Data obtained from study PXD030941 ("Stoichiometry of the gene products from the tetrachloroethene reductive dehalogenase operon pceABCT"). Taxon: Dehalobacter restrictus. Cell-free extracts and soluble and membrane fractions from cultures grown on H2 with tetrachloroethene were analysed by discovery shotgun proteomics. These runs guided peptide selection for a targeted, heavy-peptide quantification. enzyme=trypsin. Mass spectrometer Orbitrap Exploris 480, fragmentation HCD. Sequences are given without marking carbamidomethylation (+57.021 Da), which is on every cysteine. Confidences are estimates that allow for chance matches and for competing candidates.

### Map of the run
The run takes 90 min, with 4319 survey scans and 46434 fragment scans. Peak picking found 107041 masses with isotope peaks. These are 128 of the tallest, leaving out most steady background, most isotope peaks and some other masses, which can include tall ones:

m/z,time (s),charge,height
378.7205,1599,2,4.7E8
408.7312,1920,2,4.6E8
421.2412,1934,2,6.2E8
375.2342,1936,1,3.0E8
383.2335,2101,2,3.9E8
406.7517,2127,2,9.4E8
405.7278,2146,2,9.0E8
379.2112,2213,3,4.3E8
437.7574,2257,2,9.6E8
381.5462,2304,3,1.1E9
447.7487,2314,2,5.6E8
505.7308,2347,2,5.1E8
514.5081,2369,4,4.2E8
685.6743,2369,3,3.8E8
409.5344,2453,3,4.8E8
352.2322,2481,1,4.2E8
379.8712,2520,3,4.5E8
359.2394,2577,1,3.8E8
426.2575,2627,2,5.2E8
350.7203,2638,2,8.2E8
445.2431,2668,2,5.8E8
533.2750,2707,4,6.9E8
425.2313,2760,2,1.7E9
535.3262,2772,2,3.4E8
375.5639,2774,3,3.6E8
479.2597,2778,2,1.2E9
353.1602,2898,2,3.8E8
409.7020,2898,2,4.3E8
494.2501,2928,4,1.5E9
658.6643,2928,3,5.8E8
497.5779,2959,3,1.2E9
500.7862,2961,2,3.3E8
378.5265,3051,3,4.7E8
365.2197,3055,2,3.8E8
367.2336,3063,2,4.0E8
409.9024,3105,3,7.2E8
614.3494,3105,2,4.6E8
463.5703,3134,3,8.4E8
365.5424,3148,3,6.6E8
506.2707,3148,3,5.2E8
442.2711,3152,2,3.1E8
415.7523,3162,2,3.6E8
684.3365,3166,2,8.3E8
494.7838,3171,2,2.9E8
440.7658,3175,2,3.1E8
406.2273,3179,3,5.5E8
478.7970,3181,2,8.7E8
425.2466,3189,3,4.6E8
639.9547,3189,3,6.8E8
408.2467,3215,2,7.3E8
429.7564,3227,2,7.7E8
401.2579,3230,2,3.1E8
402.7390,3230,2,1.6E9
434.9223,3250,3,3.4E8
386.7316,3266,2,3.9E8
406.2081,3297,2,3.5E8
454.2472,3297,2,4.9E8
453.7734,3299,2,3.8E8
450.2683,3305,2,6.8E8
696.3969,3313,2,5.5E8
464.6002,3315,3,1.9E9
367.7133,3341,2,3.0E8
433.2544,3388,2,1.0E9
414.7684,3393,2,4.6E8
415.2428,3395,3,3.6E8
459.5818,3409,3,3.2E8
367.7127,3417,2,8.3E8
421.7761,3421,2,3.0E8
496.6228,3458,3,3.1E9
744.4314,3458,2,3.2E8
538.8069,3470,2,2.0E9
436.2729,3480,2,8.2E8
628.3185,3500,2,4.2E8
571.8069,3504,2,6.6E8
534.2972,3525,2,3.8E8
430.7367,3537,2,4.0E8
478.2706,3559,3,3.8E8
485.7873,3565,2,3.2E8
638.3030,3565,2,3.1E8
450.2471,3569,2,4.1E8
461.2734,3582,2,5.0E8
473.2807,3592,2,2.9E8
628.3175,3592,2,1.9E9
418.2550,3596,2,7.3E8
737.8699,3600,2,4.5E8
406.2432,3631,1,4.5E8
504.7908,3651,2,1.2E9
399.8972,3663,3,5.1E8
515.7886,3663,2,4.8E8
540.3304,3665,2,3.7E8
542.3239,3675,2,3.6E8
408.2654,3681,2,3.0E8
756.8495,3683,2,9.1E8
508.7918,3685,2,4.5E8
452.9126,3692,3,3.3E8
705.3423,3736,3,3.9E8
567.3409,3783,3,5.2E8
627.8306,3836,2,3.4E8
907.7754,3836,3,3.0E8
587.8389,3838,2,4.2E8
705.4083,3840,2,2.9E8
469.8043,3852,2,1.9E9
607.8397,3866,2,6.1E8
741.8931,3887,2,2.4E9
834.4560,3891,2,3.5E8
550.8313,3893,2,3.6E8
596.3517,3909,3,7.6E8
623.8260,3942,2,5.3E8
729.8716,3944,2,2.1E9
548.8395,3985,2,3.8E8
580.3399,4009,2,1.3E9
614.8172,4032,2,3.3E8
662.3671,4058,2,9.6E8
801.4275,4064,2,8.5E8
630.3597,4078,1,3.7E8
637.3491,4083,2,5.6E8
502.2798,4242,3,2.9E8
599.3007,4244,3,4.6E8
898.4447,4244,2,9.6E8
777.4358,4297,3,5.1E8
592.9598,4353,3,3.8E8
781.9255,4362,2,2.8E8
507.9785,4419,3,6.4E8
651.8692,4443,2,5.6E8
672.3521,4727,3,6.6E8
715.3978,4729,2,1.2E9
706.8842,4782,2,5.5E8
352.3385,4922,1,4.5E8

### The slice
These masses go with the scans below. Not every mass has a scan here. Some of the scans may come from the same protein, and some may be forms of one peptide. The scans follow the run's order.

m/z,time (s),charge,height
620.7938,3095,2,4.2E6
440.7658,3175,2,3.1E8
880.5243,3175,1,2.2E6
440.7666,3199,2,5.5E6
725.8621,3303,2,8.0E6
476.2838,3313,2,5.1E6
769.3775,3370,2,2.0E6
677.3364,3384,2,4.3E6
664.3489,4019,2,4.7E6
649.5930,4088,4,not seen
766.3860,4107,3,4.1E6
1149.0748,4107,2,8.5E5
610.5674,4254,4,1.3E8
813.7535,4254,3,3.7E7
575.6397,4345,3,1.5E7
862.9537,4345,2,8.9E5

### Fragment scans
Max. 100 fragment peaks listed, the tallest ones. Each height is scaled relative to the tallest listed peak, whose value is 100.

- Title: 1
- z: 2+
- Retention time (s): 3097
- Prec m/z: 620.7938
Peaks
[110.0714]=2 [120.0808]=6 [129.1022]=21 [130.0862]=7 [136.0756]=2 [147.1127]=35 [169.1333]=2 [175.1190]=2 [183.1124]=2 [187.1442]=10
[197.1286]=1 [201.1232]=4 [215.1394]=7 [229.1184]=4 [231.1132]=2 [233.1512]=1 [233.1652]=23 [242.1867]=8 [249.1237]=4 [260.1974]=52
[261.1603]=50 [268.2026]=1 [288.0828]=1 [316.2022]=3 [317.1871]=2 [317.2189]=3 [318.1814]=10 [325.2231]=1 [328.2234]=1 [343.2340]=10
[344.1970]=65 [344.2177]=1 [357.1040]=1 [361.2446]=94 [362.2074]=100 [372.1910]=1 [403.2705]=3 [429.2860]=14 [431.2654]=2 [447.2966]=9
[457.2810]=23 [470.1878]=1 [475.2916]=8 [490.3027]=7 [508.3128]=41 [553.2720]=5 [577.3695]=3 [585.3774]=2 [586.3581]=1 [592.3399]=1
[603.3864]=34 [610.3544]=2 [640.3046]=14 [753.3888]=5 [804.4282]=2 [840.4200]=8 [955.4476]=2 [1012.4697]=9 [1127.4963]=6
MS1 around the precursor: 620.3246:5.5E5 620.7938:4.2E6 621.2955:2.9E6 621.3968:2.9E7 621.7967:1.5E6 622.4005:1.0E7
Explained peaks:
mz,ion
175.12,y1
553.27,y5
640.30,y6
753.39,y7
840.42,y8
955.45,y9
1012.47,y10
1127.50,y11
229.12,b2
470.19,b5-H2O
201.12,a2
120.08,imm F
Match: LDGDSLSGSFSR (prob. 0.90)
Source protein: AMMECR1 domain-containing protein (Q6EXA5)

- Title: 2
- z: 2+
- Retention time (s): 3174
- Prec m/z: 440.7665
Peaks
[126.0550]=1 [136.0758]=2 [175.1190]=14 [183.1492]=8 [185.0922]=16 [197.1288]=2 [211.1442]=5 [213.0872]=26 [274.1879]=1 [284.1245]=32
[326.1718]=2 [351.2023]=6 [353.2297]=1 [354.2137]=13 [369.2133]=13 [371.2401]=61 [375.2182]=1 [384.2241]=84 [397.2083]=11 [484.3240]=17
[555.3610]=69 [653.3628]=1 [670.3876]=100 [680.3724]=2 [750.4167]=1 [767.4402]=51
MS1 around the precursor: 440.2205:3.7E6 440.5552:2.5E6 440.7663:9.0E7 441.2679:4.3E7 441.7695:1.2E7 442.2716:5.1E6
Explained peaks:
mz,ion
175.12,y1
274.19,y2
371.24,y3
484.32,y4
555.36,y5
670.39,y6
767.44,y7
384.22,y7++
211.14,b2
326.17,b3
397.21,b4
353.23,y3-H2O
354.21,y3-NH3
653.36,y6-NH3
750.42,y7-NH3
375.22,y7-H2O++
183.15,a2
369.21,a4
185.09,internal PD-CO
197.13,internal PV
213.09,internal PD
284.12,internal PDA
Match: IPDAIPVR (prob. 0.99)
Source protein: AMMECR1 domain-containing protein (Q6EXA5)

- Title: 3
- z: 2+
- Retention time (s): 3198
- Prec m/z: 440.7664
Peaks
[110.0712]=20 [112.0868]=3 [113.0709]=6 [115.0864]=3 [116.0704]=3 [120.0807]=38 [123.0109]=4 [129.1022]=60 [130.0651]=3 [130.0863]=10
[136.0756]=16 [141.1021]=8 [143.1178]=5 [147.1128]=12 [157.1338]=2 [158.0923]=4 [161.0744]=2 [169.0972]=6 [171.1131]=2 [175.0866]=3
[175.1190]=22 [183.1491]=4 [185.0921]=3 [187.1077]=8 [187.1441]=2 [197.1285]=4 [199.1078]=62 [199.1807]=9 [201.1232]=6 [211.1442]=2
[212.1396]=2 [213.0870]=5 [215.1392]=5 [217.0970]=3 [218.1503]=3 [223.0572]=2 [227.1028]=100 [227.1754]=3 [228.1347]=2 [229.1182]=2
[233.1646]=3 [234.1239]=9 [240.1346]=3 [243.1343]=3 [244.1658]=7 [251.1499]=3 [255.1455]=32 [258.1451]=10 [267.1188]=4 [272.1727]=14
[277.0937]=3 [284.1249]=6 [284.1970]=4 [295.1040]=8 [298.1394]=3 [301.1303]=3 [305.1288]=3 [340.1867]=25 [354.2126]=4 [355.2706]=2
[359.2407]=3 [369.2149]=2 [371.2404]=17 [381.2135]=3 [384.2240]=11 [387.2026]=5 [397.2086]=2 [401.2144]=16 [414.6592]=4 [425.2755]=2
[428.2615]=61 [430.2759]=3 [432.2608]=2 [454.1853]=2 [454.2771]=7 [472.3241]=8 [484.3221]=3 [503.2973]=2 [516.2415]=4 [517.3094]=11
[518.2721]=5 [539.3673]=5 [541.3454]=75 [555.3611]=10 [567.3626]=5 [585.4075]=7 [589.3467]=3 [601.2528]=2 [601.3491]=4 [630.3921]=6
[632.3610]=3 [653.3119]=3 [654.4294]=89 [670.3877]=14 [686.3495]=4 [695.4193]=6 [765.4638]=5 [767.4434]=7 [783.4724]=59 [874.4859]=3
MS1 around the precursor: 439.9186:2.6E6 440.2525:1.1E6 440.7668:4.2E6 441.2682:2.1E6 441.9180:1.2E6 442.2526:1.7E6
Same precursor as scan 2 and at about the same time. Recurring here: that scan's b4, y1, y3, y4, y5, y6, y7 and y7++.
Explained peaks:
mz,ion
175.12,y1
371.24,y3
484.32,y4
555.36,y5
670.39,y6
767.44,y7
384.22,y7++
211.14,b2
397.21,b4
158.09,y1-NH3
354.21,y3-NH3
183.15,a2
369.21,a4
112.09,imm R-NH3
Match: IPDAIPVR (prob. 0.80); else IPDAIVPR (prob. 0.10)
The peaks leave doubt about the order of one residue pair.
Source protein: AMMECR1 domain-containing protein (Q6EXA5), if the peptide is right

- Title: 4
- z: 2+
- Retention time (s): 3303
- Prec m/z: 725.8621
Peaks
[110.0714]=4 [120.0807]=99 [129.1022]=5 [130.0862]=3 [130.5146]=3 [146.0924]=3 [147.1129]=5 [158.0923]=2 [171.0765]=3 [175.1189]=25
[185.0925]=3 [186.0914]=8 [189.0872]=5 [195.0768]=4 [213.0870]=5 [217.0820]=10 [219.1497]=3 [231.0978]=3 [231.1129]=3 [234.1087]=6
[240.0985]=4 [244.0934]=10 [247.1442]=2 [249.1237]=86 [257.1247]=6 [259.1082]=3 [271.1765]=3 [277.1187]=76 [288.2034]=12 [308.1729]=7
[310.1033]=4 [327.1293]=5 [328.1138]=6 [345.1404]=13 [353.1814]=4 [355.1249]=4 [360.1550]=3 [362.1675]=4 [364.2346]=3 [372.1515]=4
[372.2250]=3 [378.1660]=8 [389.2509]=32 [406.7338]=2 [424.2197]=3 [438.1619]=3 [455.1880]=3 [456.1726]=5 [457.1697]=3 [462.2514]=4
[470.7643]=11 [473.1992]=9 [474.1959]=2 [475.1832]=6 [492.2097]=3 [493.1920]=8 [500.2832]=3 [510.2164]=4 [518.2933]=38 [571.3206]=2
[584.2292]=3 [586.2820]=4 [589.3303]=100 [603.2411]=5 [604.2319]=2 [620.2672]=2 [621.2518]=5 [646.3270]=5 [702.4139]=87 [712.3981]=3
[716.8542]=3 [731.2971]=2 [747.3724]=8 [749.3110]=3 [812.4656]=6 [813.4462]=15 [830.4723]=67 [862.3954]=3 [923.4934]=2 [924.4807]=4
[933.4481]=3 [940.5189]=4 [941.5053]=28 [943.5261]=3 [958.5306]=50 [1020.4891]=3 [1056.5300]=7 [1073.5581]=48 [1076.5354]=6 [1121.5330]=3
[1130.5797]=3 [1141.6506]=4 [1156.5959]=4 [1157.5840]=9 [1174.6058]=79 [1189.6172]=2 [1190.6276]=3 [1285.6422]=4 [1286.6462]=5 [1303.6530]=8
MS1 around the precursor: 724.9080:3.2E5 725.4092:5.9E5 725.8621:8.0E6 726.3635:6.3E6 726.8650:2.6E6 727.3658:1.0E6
Explained peaks:
mz,ion
175.12,y1
288.20,y2
389.25,y3
518.29,y4
589.33,y5
702.41,y6
830.47,y7
958.53,y8
1073.56,y9
1174.61,y10
1303.65,y11
277.12,b2
378.17,b3
493.19,b4
621.25,b5
749.31,b6
862.40,b7
158.09,y1-NH3
271.18,y2-NH3
372.23,y3-NH3
500.28,y4-H2O
571.32,y5-H2O
812.47,y7-H2O
813.45,y7-NH3
406.73,y7-H2O++
940.52,y8-H2O
941.51,y8-NH3
470.76,y8-H2O++
1056.53,y9-NH3
1156.60,y10-H2O
1157.58,y10-NH3
1285.64,y11-H2O
259.11,b2-H2O
360.16,b3-H2O
475.18,b4-H2O
603.24,b5-H2O
731.30,b6-H2O
249.12,a2
716.85,p-H2O++
189.09,internal TD-CO
213.09,internal ET-H2O
217.08,internal TD
231.10,internal ET
244.09,internal DQ
257.12,internal QQ
327.13,internal TDQ-H2O
345.14,internal TDQ
372.15,internal DQQ
473.20,internal TDQQ
120.08,imm F
1286.65,y11-H2O iso1
Match: FETDQQLAETIR (prob. 0.99)
Source protein: AMMECR1 domain-containing protein (Q6EXA5)

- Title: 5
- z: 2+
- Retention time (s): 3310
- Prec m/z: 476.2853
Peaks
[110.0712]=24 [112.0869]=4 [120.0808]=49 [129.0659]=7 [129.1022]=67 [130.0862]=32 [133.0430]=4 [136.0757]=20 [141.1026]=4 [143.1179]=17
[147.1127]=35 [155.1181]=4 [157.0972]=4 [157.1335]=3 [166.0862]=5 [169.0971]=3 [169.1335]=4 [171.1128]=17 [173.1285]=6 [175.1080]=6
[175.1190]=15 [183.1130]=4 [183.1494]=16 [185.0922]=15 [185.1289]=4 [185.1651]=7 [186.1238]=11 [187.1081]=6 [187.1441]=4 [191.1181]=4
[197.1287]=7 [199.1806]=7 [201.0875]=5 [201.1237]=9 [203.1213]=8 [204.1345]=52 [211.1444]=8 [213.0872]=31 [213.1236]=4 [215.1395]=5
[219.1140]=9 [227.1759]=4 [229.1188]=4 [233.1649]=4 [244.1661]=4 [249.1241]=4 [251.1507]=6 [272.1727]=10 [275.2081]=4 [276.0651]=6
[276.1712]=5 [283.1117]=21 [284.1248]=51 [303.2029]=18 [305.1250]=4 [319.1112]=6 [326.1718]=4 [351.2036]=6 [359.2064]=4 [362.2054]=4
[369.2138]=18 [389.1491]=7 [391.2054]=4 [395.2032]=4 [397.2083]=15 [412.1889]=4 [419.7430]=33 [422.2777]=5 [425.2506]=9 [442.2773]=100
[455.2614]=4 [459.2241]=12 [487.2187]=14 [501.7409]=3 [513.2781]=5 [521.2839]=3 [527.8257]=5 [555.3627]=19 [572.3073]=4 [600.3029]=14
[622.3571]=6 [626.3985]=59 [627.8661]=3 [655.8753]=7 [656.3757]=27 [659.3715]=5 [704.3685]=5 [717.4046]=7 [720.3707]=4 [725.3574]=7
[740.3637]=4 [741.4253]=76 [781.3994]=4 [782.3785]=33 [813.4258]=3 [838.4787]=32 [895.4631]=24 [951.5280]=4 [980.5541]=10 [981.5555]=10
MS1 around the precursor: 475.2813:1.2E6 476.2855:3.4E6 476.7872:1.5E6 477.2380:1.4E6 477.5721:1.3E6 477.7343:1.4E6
Compared with scan 2, the neutral mass is about 71.04 Da heavier. Recurring here: that scan's b2, b3 and b4. Shifted by that mass: that scan's y3 to 442.28 (y4 here), y4 to 555.36 (y5 here), y5 to 626.40 (y6 here), y6 to 741.43 (y7 here), y7 to 838.48 (y8 here).
Explained peaks:
mz,ion
442.28,y4
555.36,y5
626.40,y6
741.43,y7
838.48,y8
419.74,y8++
211.14,b2
326.17,b3
397.21,b4
425.25,y4-NH3
183.15,a2
369.21,a4
284.12,internal PDA
112.09,imm R-NH3
Match: IPDAIPVRA (prob. 0.99)
Source protein: AMMECR1 domain-containing protein (Q6EXA5)

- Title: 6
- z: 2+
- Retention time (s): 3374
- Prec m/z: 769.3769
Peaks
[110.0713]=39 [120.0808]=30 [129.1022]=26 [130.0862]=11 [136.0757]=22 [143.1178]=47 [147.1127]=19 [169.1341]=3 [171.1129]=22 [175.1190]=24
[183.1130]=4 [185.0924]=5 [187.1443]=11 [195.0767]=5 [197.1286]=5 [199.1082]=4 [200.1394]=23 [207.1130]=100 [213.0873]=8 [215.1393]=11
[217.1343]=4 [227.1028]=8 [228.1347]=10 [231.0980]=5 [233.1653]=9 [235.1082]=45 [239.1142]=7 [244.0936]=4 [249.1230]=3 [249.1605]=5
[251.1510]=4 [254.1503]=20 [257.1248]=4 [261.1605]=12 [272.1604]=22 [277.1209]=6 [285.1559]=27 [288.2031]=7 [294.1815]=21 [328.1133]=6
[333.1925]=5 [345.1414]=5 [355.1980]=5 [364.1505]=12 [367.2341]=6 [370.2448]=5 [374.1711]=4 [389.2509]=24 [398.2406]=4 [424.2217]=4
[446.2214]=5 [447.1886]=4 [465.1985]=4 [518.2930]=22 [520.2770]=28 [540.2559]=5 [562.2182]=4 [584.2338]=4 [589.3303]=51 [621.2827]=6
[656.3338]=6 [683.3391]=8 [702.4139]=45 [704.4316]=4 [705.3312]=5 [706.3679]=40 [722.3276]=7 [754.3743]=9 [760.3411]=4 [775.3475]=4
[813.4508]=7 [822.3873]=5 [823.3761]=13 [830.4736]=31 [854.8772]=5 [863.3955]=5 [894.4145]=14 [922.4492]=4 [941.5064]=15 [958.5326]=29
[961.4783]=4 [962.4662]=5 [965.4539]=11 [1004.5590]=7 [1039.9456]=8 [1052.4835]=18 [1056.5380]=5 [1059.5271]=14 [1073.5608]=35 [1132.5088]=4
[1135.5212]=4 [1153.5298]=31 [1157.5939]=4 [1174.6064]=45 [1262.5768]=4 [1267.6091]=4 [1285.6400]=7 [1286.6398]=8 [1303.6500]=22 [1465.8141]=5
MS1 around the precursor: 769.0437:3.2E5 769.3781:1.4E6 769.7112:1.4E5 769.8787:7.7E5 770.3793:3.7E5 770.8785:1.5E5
Relative to scan 4, this peptide measures about 87.03 Da heavier. Recurring here: that scan's y4, y5, y6, y7, y8, y9, y10 and y11. Shifted by that mass: that scan's b2 to 364.15 (b3 here), b3 to 465.20 (b4 here).
Explained peaks:
mz,ion
175.12,y1
288.20,y2
389.25,y3
518.29,y4
589.33,y5
702.41,y6
830.47,y7
958.53,y8
1073.56,y9
1174.61,y10
1303.65,y11
235.11,b2
364.15,b3
465.20,b4
813.45,y7-NH3
941.51,y8-NH3
1056.54,y9-NH3
1285.64,y11-H2O
447.19,b4-H2O
562.22,b5-H2O
207.11,a2
187.14,internal TI-CO
197.13,internal TI-H2O
213.09,internal ET-H2O
215.14,internal TI
231.10,internal ET
244.09,internal DQ
249.12,internal FE-CO
257.12,internal QQ
277.12,internal FE
345.14,internal TDQ
120.08,imm F
1286.64,y11-H2O iso1
Match: SFETDQQLAETIR (prob. 0.99)
Source protein: AMMECR1 domain-containing protein (Q6EXA5)

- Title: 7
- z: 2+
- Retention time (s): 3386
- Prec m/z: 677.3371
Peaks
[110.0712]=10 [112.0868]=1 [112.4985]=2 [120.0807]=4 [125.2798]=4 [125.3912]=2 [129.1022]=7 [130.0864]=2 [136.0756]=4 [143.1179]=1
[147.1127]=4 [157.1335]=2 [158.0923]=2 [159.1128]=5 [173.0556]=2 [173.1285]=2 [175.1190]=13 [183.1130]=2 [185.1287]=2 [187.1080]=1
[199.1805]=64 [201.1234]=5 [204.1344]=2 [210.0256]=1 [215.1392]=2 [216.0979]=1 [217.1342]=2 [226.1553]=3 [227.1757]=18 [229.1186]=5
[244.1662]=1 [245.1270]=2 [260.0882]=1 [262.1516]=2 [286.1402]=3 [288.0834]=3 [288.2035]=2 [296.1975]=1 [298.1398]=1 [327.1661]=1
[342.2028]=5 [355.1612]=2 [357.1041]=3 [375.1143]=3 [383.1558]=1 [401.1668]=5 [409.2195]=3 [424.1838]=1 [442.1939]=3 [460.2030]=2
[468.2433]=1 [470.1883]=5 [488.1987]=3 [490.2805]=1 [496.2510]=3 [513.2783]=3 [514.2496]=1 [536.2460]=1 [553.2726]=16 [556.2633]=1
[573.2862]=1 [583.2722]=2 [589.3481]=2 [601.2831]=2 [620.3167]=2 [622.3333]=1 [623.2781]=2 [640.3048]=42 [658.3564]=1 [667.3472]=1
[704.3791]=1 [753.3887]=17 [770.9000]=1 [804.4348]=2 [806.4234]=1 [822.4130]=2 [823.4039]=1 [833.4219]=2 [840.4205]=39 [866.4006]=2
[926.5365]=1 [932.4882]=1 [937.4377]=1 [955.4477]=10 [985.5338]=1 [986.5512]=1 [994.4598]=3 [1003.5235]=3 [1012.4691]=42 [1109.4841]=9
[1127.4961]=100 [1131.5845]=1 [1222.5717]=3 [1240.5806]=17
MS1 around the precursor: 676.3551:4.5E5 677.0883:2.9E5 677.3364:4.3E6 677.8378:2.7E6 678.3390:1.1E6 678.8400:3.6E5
Relative to scan 1, the neutral mass is about 113.09 Da heavier. The peaks in common include scan 1's y1, y5, y6, y7, y8, y9, y10 and y11. Moved by the same mass: scan 1's b2 to 342.20 (b3 here).
Explained peaks:
mz,ion
175.12,y1
262.15,y2
409.22,y3
496.25,y4
553.27,y5
640.30,y6
753.39,y7
840.42,y8
955.45,y9
1012.47,y10
1127.50,y11
1240.58,y12
227.18,b2
342.20,b3
514.25,b5
601.28,b6
158.09,y1-NH3
245.13,y2-NH3
536.25,y5-NH3
623.28,y6-NH3
822.41,y8-H2O
937.44,y9-H2O
994.46,y10-H2O
1109.48,y11-H2O
1222.57,y12-H2O
583.27,b6-H2O
199.18,a2
573.29,a6
173.06,internal DG
173.13,internal SL-CO
183.11,internal SL-H2O
201.12,internal SL
229.12,internal LD
260.09,internal GDS
286.14,internal LDG
288.08,internal DGD
375.11,internal DGDS
401.17,internal LDGD
112.09,imm R-NH3
120.08,imm F
Match: ILDGDSLSGSFSR (prob. 0.99)
Source protein: AMMECR1 domain-containing protein (Q6EXA5)

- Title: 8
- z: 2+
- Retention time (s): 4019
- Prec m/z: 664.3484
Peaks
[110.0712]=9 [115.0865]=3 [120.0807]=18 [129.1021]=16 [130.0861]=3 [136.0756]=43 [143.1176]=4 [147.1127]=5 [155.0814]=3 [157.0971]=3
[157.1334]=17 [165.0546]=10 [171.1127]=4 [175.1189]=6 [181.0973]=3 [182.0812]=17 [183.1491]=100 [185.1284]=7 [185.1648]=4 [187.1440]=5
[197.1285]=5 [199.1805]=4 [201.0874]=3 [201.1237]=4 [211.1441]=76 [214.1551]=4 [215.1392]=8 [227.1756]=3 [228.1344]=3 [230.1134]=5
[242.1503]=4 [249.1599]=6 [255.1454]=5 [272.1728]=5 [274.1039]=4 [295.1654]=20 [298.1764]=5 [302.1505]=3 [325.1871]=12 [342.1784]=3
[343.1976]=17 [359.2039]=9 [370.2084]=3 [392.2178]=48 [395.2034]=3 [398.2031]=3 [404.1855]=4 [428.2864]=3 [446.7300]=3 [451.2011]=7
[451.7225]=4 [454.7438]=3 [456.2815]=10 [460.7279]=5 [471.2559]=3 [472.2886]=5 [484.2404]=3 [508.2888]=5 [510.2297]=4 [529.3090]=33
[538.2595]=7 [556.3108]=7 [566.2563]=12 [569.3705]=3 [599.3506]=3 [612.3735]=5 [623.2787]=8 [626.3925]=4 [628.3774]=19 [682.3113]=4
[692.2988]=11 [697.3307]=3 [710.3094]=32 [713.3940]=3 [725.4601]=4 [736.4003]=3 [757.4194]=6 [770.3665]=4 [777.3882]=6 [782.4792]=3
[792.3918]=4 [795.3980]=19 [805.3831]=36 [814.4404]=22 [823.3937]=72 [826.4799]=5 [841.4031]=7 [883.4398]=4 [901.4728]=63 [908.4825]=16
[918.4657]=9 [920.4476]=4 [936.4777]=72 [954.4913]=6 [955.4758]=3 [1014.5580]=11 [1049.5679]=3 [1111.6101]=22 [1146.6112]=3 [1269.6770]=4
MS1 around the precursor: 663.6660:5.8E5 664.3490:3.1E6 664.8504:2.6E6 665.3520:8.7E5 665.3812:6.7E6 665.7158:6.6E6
Explained peaks:
mz,ion
182.08,y1
295.17,y2
392.22,y3
201.09,b2
566.26,b5
623.28,b6
710.31,b7
823.39,b8
936.48,b9
1146.61,b11
692.30,b7-H2O
805.38,b8-H2O
918.47,b9-H2O
538.26,a5
682.31,a7
795.40,a8
908.48,a9
395.20,internal HGSL
110.07,imm H
136.08,imm Y
Match: AELDHGSLIPLY (prob. 0.98)
Source protein: AMMECR1 domain-containing protein (Q6EXA5)

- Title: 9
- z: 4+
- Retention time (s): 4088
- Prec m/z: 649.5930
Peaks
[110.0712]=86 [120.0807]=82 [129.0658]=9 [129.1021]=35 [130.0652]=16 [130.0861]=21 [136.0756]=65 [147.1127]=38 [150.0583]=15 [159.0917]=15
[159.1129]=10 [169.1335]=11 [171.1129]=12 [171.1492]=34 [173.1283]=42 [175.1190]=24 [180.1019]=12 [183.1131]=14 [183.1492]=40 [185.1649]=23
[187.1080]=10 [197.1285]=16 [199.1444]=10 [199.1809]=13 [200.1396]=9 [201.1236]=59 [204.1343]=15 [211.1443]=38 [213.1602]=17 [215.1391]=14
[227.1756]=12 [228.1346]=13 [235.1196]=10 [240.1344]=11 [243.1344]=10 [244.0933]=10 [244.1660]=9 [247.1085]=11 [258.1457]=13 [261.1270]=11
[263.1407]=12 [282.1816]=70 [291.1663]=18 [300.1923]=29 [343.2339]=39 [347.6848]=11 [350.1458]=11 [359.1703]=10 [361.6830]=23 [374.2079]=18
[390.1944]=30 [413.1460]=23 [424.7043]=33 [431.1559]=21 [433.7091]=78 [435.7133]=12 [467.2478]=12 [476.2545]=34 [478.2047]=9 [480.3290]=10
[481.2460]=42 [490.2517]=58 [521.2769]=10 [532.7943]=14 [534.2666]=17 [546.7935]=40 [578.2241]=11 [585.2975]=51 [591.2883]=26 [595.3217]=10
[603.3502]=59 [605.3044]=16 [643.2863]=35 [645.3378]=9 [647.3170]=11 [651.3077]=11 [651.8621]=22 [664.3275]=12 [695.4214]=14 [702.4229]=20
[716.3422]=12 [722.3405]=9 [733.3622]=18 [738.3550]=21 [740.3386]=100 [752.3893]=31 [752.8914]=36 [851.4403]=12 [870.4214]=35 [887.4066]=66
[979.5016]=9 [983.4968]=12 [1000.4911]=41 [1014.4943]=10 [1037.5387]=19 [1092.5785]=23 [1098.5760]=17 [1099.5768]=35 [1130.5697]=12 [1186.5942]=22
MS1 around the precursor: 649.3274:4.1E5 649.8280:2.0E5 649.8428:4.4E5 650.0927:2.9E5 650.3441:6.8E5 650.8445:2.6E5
Explained peaks:
mz,ion
147.11,y1
204.13,y2
291.17,y3
534.27,y5
605.30,y6
733.36,y7
870.42,y8
435.71,y8++
983.50,y9
1130.57,y10
647.32,y11++
752.39,y13++
585.30,b5
361.68,b6++
390.19,b7++
433.71,b8++
979.50,b9
490.25,b9++
1092.58,b10
546.79,b10++
595.32,b11++
651.86,b12++
129.10,y1-H2O
130.09,y1-NH3
187.11,y2-NH3
716.34,y7-NH3
424.70,b8-H2O++
481.25,b9-H2O++
645.34,p-NH3++++
240.13,internal GSL-H2O
258.15,internal GSL
374.21,internal PLY
521.28,internal PLYF
110.07,imm H
120.08,imm F
136.08,imm Y
159.09,imm W
752.89,y13++ iso1
Match: RAELDHGSLIPLYFLHQAGWSGK (prob. 0.99)
Source protein: AMMECR1 domain-containing protein (Q6EXA5)

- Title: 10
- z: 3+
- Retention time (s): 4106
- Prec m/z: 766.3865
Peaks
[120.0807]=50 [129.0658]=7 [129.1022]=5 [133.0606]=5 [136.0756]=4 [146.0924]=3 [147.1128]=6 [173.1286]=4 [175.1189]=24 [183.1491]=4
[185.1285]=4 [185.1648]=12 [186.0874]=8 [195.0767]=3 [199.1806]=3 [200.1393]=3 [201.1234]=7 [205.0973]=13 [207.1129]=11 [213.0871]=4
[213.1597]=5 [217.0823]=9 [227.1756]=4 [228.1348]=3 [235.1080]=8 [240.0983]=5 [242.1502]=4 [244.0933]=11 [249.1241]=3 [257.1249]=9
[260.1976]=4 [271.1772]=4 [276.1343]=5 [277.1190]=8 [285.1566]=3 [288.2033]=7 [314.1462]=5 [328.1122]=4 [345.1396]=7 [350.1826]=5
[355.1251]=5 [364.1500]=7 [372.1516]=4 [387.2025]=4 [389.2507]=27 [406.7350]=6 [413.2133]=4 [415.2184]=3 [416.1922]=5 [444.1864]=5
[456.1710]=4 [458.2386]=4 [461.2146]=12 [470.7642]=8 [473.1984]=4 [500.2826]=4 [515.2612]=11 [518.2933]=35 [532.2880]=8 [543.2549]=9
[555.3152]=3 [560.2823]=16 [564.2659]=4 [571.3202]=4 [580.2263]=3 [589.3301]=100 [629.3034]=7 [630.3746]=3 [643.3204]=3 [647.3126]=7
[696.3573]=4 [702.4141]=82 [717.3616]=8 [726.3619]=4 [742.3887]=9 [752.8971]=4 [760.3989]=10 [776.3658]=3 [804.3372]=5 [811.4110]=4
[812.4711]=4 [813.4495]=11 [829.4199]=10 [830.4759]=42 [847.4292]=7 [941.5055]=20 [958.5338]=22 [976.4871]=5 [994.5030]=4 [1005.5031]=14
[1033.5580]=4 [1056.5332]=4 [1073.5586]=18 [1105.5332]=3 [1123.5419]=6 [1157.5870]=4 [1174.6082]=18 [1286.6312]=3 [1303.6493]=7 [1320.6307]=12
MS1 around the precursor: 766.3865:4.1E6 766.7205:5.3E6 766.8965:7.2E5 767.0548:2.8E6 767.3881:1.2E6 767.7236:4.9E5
Relative to scan 6, this peptide measures about 759.40 Da heavier. Recurring here: scan 6's y4, y5, y6, y7, y8, y9, y10 and y11. Shifted by that mass: scan 6's b2 to 994.50 (b10 here), b3 to 1123.54 (b11 here).
Explained peaks:
mz,ion
175.12,y1
288.20,y2
389.25,y3
518.29,y4
589.33,y5
702.41,y6
830.48,y7
958.53,y8
1073.56,y9
1174.61,y10
1303.65,y11
717.36,y20+++
205.10,b2
276.13,b3
461.21,b5
560.28,b6
647.31,b7
760.40,b8
847.43,b9
994.50,b10
1123.54,b11
271.18,y2-NH3
500.28,y4-H2O
571.32,y5-H2O
813.45,y7-NH3
406.74,y7-H2O++
941.51,y8-NH3
470.76,y8-H2O++
1056.53,y9-NH3
1157.59,y10-NH3
1286.63,y11-NH3
643.32,y11-H2O++
444.19,b5-NH3
543.25,b6-NH3
629.30,b7-H2O
742.39,b8-H2O
829.42,b9-H2O
976.49,b10-H2O
1105.53,b11-H2O
532.29,a6
129.07,internal GA
173.13,internal SL-CO
185.13,internal LA
186.09,internal GQ
200.14,internal QV-CO
201.12,internal SL
207.11,internal SF-CO
217.08,internal TD
228.13,internal QV
235.11,internal SF
242.15,internal QL
244.09,internal DQ
249.12,internal FE-CO
257.12,internal QQ
277.12,internal FE
285.16,internal GQV
314.15,internal GAGQ
345.14,internal TDQ
364.15,internal SFE
372.15,internal DQQ
415.22,internal LAET
473.20,internal TDQQ
120.08,imm F
Match: FGAGQVSLSFETDQQLAETIR (prob. 0.99)
Source protein: AMMECR1 domain-containing protein (Q6EXA5)

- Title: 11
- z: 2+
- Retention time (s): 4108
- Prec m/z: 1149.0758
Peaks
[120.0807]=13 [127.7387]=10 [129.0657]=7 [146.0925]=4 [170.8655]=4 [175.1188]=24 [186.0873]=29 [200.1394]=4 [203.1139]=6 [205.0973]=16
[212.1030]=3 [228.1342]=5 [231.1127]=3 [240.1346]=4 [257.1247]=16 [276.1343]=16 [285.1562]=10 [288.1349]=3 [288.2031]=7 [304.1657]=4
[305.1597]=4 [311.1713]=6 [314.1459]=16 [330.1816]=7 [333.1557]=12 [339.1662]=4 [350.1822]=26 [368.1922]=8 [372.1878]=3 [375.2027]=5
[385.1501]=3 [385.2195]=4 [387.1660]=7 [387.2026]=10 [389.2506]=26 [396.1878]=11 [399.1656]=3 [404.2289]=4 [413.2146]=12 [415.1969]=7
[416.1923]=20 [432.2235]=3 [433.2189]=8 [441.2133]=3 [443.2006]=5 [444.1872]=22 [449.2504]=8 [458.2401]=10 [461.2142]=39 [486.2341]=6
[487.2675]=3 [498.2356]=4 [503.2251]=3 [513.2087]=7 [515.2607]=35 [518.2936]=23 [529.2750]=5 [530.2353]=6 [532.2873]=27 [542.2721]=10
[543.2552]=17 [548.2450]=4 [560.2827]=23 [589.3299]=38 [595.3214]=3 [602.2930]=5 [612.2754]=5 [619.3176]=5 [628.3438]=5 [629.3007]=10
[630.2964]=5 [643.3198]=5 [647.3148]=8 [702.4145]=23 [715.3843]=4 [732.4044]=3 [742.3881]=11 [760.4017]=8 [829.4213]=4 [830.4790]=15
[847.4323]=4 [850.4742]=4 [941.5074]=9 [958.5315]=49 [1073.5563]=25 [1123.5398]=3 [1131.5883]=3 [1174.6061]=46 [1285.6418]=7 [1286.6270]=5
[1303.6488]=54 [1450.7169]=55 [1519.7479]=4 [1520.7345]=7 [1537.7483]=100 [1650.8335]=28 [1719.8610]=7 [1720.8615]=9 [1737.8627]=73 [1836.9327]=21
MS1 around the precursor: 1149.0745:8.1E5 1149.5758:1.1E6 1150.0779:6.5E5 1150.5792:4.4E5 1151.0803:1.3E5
Same neutral mass as scan 10, in a different charge state and at about the same time. Recurring here: scan 10's y4, y5, y6, y7, y8, y9, y10 and y11.
Explained peaks:
mz,ion
175.12,y1
288.20,y2
389.25,y3
518.29,y4
589.33,y5
702.41,y6
830.48,y7
958.53,y8
1073.56,y9
1174.61,y10
1303.65,y11
1450.72,y12
1537.75,y13
1650.83,y14
1737.86,y15
1836.93,y16
205.10,b2
276.13,b3
333.16,b4
461.21,b5
560.28,b6
647.31,b7
760.40,b8
847.43,b9
1123.54,b11
941.51,y8-NH3
1285.64,y11-H2O
1286.63,y11-NH3
643.32,y11-H2O++
1519.75,y13-H2O
1520.73,y13-NH3
1719.86,y15-H2O
443.20,b5-H2O
444.19,b5-NH3
542.27,b6-H2O
543.26,b6-NH3
629.30,b7-H2O
742.39,b8-H2O
829.42,b9-H2O
305.16,a4
433.22,a5
532.29,a6
619.32,a7
732.40,a8
129.07,internal GA
186.09,internal GQ
200.14,internal QV-CO
228.13,internal QV
257.12,internal QQ
285.16,internal GQV
314.15,internal GAGQ
372.19,internal GQVS
120.08,imm F
1720.86,y15-H2O iso1
Match: FGAGQVSLSFETDQQLAETIR (prob. 0.99)
Source protein: AMMECR1 domain-containing protein (Q6EXA5)

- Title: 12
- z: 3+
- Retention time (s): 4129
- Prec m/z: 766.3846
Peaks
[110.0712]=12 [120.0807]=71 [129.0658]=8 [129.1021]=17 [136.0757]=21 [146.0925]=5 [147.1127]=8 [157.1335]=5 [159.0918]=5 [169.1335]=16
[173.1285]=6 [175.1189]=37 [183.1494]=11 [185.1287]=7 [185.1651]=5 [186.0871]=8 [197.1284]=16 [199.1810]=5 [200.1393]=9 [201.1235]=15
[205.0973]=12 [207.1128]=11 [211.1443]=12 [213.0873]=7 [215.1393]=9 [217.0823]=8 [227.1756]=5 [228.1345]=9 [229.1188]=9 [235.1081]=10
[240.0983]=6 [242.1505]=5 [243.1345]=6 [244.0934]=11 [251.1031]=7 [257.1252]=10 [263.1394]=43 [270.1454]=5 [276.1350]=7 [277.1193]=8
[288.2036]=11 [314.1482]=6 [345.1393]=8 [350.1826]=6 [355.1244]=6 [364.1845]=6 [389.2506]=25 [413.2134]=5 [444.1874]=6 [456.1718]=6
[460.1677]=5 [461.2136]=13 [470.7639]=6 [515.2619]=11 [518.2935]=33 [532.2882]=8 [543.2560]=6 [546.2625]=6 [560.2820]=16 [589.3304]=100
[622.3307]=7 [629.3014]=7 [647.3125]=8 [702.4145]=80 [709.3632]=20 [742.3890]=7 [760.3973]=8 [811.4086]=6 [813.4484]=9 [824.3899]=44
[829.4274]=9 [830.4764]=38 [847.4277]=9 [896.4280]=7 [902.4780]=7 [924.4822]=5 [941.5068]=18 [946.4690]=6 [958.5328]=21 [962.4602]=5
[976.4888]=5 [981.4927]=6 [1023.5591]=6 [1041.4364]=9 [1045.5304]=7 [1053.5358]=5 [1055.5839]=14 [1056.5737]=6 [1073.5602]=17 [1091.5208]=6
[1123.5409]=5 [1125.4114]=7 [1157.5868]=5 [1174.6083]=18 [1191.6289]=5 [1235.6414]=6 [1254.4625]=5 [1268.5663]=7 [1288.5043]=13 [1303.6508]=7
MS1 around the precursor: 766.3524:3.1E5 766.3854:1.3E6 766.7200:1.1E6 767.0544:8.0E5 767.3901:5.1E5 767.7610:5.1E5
The same neutral mass as scan 11, at another charge and at about the same time. Recurring here: scan 11's y4, y5, y6, y7, y8, y9, y10 and y11.
Explained peaks:
mz,ion
175.12,y1
288.20,y2
389.25,y3
518.29,y4
589.33,y5
702.41,y6
830.48,y7
958.53,y8
1073.56,y9
1174.61,y10
1303.65,y11
205.10,b2
276.14,b3
461.21,b5
560.28,b6
647.31,b7
760.40,b8
847.43,b9
1123.54,b11
813.45,y7-NH3
941.51,y8-NH3
470.76,y8-H2O++
1157.59,y10-NH3
444.19,b5-NH3
543.26,b6-NH3
629.30,b7-H2O
742.39,b8-H2O
829.43,b9-H2O
976.49,b10-H2O
532.29,a6
129.07,internal GA
157.13,internal LA-CO
173.13,internal SL-CO
185.13,internal LA
186.09,internal GQ
197.13,internal TI-H2O
200.14,internal QV-CO
201.12,internal SL
207.11,internal SF-CO
215.14,internal TI
217.08,internal TD
228.13,internal QV
235.11,internal SF
242.15,internal QL
244.09,internal DQ
257.13,internal QQ
277.12,internal FE
314.15,internal GAGQ
345.14,internal TDQ
120.08,imm F
Match: FGAGQVSLSFETDQQLAETIR (prob. 0.99)
Source protein: AMMECR1 domain-containing protein (Q6EXA5)

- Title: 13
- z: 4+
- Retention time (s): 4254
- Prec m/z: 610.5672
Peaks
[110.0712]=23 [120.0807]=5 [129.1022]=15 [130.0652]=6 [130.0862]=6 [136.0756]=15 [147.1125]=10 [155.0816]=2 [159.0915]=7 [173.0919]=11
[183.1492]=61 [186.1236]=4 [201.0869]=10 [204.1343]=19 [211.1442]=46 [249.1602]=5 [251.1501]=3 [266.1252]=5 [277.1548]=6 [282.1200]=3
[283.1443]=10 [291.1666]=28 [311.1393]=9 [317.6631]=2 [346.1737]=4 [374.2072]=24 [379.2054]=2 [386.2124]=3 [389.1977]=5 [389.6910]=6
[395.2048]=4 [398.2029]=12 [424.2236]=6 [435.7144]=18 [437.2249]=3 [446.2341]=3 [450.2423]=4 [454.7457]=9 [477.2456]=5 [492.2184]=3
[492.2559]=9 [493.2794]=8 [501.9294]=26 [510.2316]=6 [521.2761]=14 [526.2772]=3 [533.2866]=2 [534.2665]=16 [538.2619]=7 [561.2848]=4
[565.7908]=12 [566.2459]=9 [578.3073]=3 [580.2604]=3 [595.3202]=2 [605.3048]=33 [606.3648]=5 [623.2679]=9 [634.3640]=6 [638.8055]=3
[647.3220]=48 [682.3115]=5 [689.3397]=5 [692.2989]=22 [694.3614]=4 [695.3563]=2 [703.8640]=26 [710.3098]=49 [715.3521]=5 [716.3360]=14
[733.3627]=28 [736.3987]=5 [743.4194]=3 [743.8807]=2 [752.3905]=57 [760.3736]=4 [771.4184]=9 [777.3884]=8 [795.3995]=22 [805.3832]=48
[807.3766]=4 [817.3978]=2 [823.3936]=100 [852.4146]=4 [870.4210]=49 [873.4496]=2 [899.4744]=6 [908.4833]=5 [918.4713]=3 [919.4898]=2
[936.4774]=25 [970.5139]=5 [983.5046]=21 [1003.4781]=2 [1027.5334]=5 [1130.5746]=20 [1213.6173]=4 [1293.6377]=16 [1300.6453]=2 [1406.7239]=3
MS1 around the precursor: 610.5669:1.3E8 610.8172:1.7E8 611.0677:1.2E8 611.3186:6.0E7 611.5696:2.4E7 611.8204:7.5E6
Compared with scan 9, the neutral mass is about 156.10 Da lighter. The peaks in common include that scan's y6, y7, y8, y8++, y9, y10, y11++ and y13++. Shifted by that mass: scan 9's b9 to 823.39 (b8 here), b10 to 936.48 (b9 here).
Explained peaks:
mz,ion
147.11,y1
204.13,y2
291.17,y3
477.25,y4
534.27,y5
605.30,y6
733.36,y7
870.42,y8
435.71,y8++
983.50,y9
492.26,y9++
1130.57,y10
565.79,y10++
1293.64,y11
647.32,y11++
1406.72,y12
703.86,y12++
752.39,y13++
501.93,y13+++
201.09,b2
710.31,b7
823.39,b8
936.48,b9
129.10,y1-H2O
130.09,y1-NH3
186.12,y2-H2O
715.35,y7-H2O
716.34,y7-NH3
852.41,y8-H2O
638.81,y11-NH3++
695.36,y12-NH3++
743.88,y13-NH3++
692.30,b7-H2O
805.38,b8-H2O
918.47,b9-H2O
173.09,a2
682.31,a7
795.40,a8
908.48,a9
183.15,internal IP-CO
211.14,internal IP
249.16,internal LY-CO
251.15,internal LH
266.13,internal HQ
277.15,internal LY
282.12,internal HGS
283.14,internal YF-CO
311.14,internal YF
374.21,internal PLY
379.21,internal LHQ
395.20,internal HGSL
424.22,internal LYF
450.24,internal LHQA
521.28,internal PLYF
526.28,internal FLHQ
561.28,internal YFLH
634.36,internal PLYFL
771.42,internal PLYFLH
110.07,imm H
120.08,imm F
136.08,imm Y
159.09,imm W
Match: AELDHGSLIPLYFLHQAGWSGK (prob. 0.99)
Source protein: AMMECR1 domain-containing protein (Q6EXA5)

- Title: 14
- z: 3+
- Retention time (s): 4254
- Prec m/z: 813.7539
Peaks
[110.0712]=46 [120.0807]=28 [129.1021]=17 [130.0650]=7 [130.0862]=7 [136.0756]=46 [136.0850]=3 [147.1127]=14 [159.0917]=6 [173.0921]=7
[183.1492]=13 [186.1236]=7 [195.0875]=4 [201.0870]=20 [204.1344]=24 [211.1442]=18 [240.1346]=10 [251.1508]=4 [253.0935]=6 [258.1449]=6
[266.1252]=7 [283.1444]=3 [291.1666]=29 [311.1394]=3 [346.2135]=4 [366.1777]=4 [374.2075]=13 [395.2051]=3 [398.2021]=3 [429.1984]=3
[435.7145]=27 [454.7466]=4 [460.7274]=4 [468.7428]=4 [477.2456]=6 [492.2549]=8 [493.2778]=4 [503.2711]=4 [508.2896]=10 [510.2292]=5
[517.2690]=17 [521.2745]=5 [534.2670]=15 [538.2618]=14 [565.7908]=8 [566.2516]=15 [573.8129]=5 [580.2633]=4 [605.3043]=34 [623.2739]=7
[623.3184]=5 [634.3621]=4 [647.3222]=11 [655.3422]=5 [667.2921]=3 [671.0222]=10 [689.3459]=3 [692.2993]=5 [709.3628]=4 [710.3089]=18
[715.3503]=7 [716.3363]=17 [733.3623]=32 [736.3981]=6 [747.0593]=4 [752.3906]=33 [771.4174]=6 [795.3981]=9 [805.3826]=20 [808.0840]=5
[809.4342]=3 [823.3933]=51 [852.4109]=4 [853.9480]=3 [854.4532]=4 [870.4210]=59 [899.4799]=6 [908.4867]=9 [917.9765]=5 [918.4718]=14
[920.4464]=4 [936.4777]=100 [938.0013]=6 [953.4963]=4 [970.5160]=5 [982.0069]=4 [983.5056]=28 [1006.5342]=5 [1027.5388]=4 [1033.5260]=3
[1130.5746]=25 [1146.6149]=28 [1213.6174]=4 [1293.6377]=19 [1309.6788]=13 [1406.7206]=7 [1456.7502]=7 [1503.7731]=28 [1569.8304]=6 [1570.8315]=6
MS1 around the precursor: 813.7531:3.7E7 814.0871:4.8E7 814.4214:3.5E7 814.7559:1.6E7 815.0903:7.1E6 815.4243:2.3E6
The same neutral mass as scan 13, in a different charge state and at about the same time. Recurring here: scan 13's y9, y9++, y10, y10++, y11, y11++, y12 and y13++.
Explained peaks:
mz,ion
147.11,y1
204.13,y2
291.17,y3
477.25,y4
534.27,y5
605.30,y6
733.36,y7
870.42,y8
435.71,y8++
983.51,y9
492.25,y9++
1130.57,y10
565.79,y10++
1293.64,y11
647.32,y11++
1406.72,y12
1503.77,y13
752.39,y13++
709.36,y19+++
747.06,y20+++
201.09,b2
429.20,b4
566.25,b5
623.27,b6
710.31,b7
823.39,b8
936.48,b9
468.74,b9++
1033.53,b10
517.27,b10++
1146.61,b11
573.81,b11++
1309.68,b12
655.34,b12++
1456.75,b13
1569.83,b14
853.95,b15++
917.98,b16++
953.50,b17++
982.01,b18++
129.10,y1-H2O
130.09,y1-NH3
186.12,y2-H2O
715.35,y7-H2O
716.34,y7-NH3
852.41,y8-H2O
692.30,b7-H2O
805.38,b8-H2O
918.47,b9-H2O
173.09,a2
538.26,a5
795.40,a8
908.49,a9
808.08,p-NH3+++
183.15,internal IP-CO
195.09,internal HG
211.14,internal IP
240.13,internal GSL-H2O
251.15,internal LH
253.09,internal DH
258.14,internal GSL
266.13,internal HQ
283.14,internal YF-CO
311.14,internal YF
366.18,internal LDH
374.21,internal PLY
395.21,internal HGSL
521.27,internal PLYF
634.36,internal PLYFL
771.42,internal PLYFLH
110.07,imm H
120.08,imm F
136.08,imm Y
159.09,imm W
854.45,b15++ iso1
1570.83,b14 iso1
Match: AELDHGSLIPLYFLHQAGWSGK (prob. 0.99)
Source protein: AMMECR1 domain-containing protein (Q6EXA5)

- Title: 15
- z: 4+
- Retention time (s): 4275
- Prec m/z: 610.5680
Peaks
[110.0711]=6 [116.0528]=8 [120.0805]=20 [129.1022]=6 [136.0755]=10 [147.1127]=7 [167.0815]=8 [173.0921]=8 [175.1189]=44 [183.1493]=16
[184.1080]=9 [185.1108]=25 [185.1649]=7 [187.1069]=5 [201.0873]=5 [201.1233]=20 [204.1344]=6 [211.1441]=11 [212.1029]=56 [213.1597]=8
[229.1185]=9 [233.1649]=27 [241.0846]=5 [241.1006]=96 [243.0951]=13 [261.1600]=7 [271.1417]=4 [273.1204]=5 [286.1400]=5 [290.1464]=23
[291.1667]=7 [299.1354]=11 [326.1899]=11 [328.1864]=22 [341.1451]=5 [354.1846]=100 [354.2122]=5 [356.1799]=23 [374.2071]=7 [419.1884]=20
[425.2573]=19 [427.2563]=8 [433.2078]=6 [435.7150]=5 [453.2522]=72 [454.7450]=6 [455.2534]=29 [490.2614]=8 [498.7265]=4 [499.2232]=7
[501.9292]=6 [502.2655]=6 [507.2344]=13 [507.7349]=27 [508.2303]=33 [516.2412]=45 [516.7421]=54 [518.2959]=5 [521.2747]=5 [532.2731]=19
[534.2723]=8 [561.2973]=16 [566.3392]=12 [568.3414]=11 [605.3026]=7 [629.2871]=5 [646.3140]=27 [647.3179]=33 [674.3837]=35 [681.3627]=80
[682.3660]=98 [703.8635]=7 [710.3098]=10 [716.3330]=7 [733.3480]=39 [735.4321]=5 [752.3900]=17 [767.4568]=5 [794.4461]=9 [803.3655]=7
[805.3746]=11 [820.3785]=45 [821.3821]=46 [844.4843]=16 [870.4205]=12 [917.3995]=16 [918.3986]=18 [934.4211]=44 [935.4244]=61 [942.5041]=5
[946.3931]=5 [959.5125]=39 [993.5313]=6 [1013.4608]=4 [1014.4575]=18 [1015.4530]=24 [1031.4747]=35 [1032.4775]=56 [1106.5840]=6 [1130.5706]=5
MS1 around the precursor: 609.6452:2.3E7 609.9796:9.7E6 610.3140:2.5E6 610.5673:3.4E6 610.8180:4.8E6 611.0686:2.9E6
The same neutral mass as scan 14, at another charge and at about the same time. Recurring here: scan 14's y3, y5, y6, y8, y8++, y10, y11++ and y13++.
Explained peaks:
mz,ion
147.11,y1
204.13,y2
291.17,y3
534.27,y5
605.30,y6
870.42,y8
435.72,y8++
1130.57,y10
647.32,y11++
703.86,y12++
752.39,y13++
501.93,y13+++
532.27,y19++++
201.09,b2
710.31,b7
129.10,y1-H2O
187.11,y2-NH3
716.33,y7-NH3
805.37,b8-H2O
173.09,a2
110.07,imm H
120.08,imm F
136.08,imm Y
502.27,y13+++ iso1
Match: AELDHGSLIPLYFLHQAGWSGK (prob. 0.90)
Source protein: AMMECR1 domain-containing protein (Q6EXA5)
Further peaks fit a co-eluting peptide: LFDGILASIDR (2+, m/z 610.34): y1 175.12, b2 261.16, y2 290.15, b4 433.21, y4 490.26, y5 561.30, y6 674.38, y8 844.48, y9 959.51, y10 1106.58

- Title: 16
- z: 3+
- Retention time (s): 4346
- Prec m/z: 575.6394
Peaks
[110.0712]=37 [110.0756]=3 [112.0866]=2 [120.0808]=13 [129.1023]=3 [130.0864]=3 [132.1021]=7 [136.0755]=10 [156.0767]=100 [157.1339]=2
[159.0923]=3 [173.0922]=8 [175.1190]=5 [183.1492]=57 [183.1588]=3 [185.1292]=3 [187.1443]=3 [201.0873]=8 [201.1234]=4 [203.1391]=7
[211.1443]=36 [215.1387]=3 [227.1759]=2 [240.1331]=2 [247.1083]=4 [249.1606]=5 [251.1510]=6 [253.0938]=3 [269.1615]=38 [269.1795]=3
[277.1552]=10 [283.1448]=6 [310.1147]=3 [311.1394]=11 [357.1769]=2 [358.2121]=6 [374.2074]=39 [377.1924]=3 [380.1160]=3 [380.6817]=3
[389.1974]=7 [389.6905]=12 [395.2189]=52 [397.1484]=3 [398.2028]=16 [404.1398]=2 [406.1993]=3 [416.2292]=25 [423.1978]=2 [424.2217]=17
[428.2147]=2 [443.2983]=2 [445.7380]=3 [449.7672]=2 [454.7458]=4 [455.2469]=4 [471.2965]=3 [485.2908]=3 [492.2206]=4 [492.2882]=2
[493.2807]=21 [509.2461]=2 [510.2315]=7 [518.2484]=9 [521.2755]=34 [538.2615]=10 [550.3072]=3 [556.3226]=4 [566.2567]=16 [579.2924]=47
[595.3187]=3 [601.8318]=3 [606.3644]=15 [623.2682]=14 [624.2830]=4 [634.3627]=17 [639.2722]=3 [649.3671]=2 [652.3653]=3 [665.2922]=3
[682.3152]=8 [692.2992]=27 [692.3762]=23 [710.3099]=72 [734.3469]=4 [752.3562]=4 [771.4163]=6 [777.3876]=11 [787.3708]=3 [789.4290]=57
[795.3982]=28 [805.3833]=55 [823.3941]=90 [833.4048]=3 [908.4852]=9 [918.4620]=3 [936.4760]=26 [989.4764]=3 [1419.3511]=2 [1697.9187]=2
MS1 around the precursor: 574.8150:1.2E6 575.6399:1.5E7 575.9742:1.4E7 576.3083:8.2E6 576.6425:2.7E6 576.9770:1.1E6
Compared with scan 8, this peptide measures about 397.21 Da heavier. Recurring here: that scan's b2, b5, b7, b8 and b9. Shifted by that mass: scan 8's y1 to 579.29 (y4 here), y2 to 692.38 (y5 here), y3 to 789.43 (y6 here).
Explained peaks:
mz,ion
156.08,y1
269.16,y2
416.23,y3
579.29,y4
692.38,y5
789.43,y6
395.22,y6++
201.09,b2
566.26,b5
710.31,b7
823.39,b8
936.48,b9
251.15,y2-H2O
692.30,b7-H2O
805.38,b8-H2O
918.46,b9-H2O
173.09,a2
538.26,a5
682.32,a7
795.40,a8
908.49,a9
183.15,internal IP-CO
201.12,internal SL
211.14,internal IP
227.18,internal LI
249.16,internal LY-CO
253.09,internal DH
277.16,internal LY
283.14,internal YF-CO
310.11,internal DHG
311.14,internal YF
374.21,internal PLY
397.15,internal DHGS
423.20,internal LDHG
424.22,internal LYF
521.28,internal PLYF
634.36,internal PLYFL
110.07,imm H
120.08,imm F
136.08,imm Y
Match: AELDHGSLIPLYFLH (prob. 0.99)
Source protein: AMMECR1 domain-containing protein (Q6EXA5)

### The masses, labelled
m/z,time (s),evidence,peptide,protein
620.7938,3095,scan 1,LDGDSLSGSFSR,AMMECR1 domain-containing protein (Q6EXA5)
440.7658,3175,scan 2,IPDAIPVR,AMMECR1 domain-containing protein (Q6EXA5)
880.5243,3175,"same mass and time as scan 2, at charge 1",IPDAIPVR,AMMECR1 domain-containing protein (Q6EXA5)
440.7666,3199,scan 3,IPDAIPVR (uncertain),"AMMECR1 domain-containing protein (Q6EXA5), if the peptide is right"
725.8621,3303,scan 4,FETDQQLAETIR,AMMECR1 domain-containing protein (Q6EXA5)
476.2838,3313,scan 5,IPDAIPVRA,AMMECR1 domain-containing protein (Q6EXA5)
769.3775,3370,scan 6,SFETDQQLAETIR,AMMECR1 domain-containing protein (Q6EXA5)
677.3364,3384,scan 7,ILDGDSLSGSFSR,AMMECR1 domain-containing protein (Q6EXA5)
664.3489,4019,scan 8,AELDHGSLIPLY,AMMECR1 domain-containing protein (Q6EXA5)
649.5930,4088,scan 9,RAELDHGSLIPLYFLHQAGWSGK,AMMECR1 domain-containing protein (Q6EXA5)
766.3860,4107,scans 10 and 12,FGAGQVSLSFETDQQLAETIR,AMMECR1 domain-containing protein (Q6EXA5)
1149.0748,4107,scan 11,FGAGQVSLSFETDQQLAETIR,AMMECR1 domain-containing protein (Q6EXA5)
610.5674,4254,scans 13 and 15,AELDHGSLIPLYFLHQAGWSGK,AMMECR1 domain-containing protein (Q6EXA5)
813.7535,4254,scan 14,AELDHGSLIPLYFLHQAGWSGK,AMMECR1 domain-containing protein (Q6EXA5)
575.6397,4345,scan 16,AELDHGSLIPLYFLH,AMMECR1 domain-containing protein (Q6EXA5)
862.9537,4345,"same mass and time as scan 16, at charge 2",AELDHGSLIPLYFLH,AMMECR1 domain-containing protein (Q6EXA5)

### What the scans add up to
- Scans 1, 2, 4, 5, 6, 7, 8, 9, 10, 11, 12, 13, 14, 15 and 16: 11 peptides of AMMECR1 domain-containing protein (Q6EXA5). These scans cover residues 65-98 and 101-130 of its 420 residues. Scan 3 may belong here too.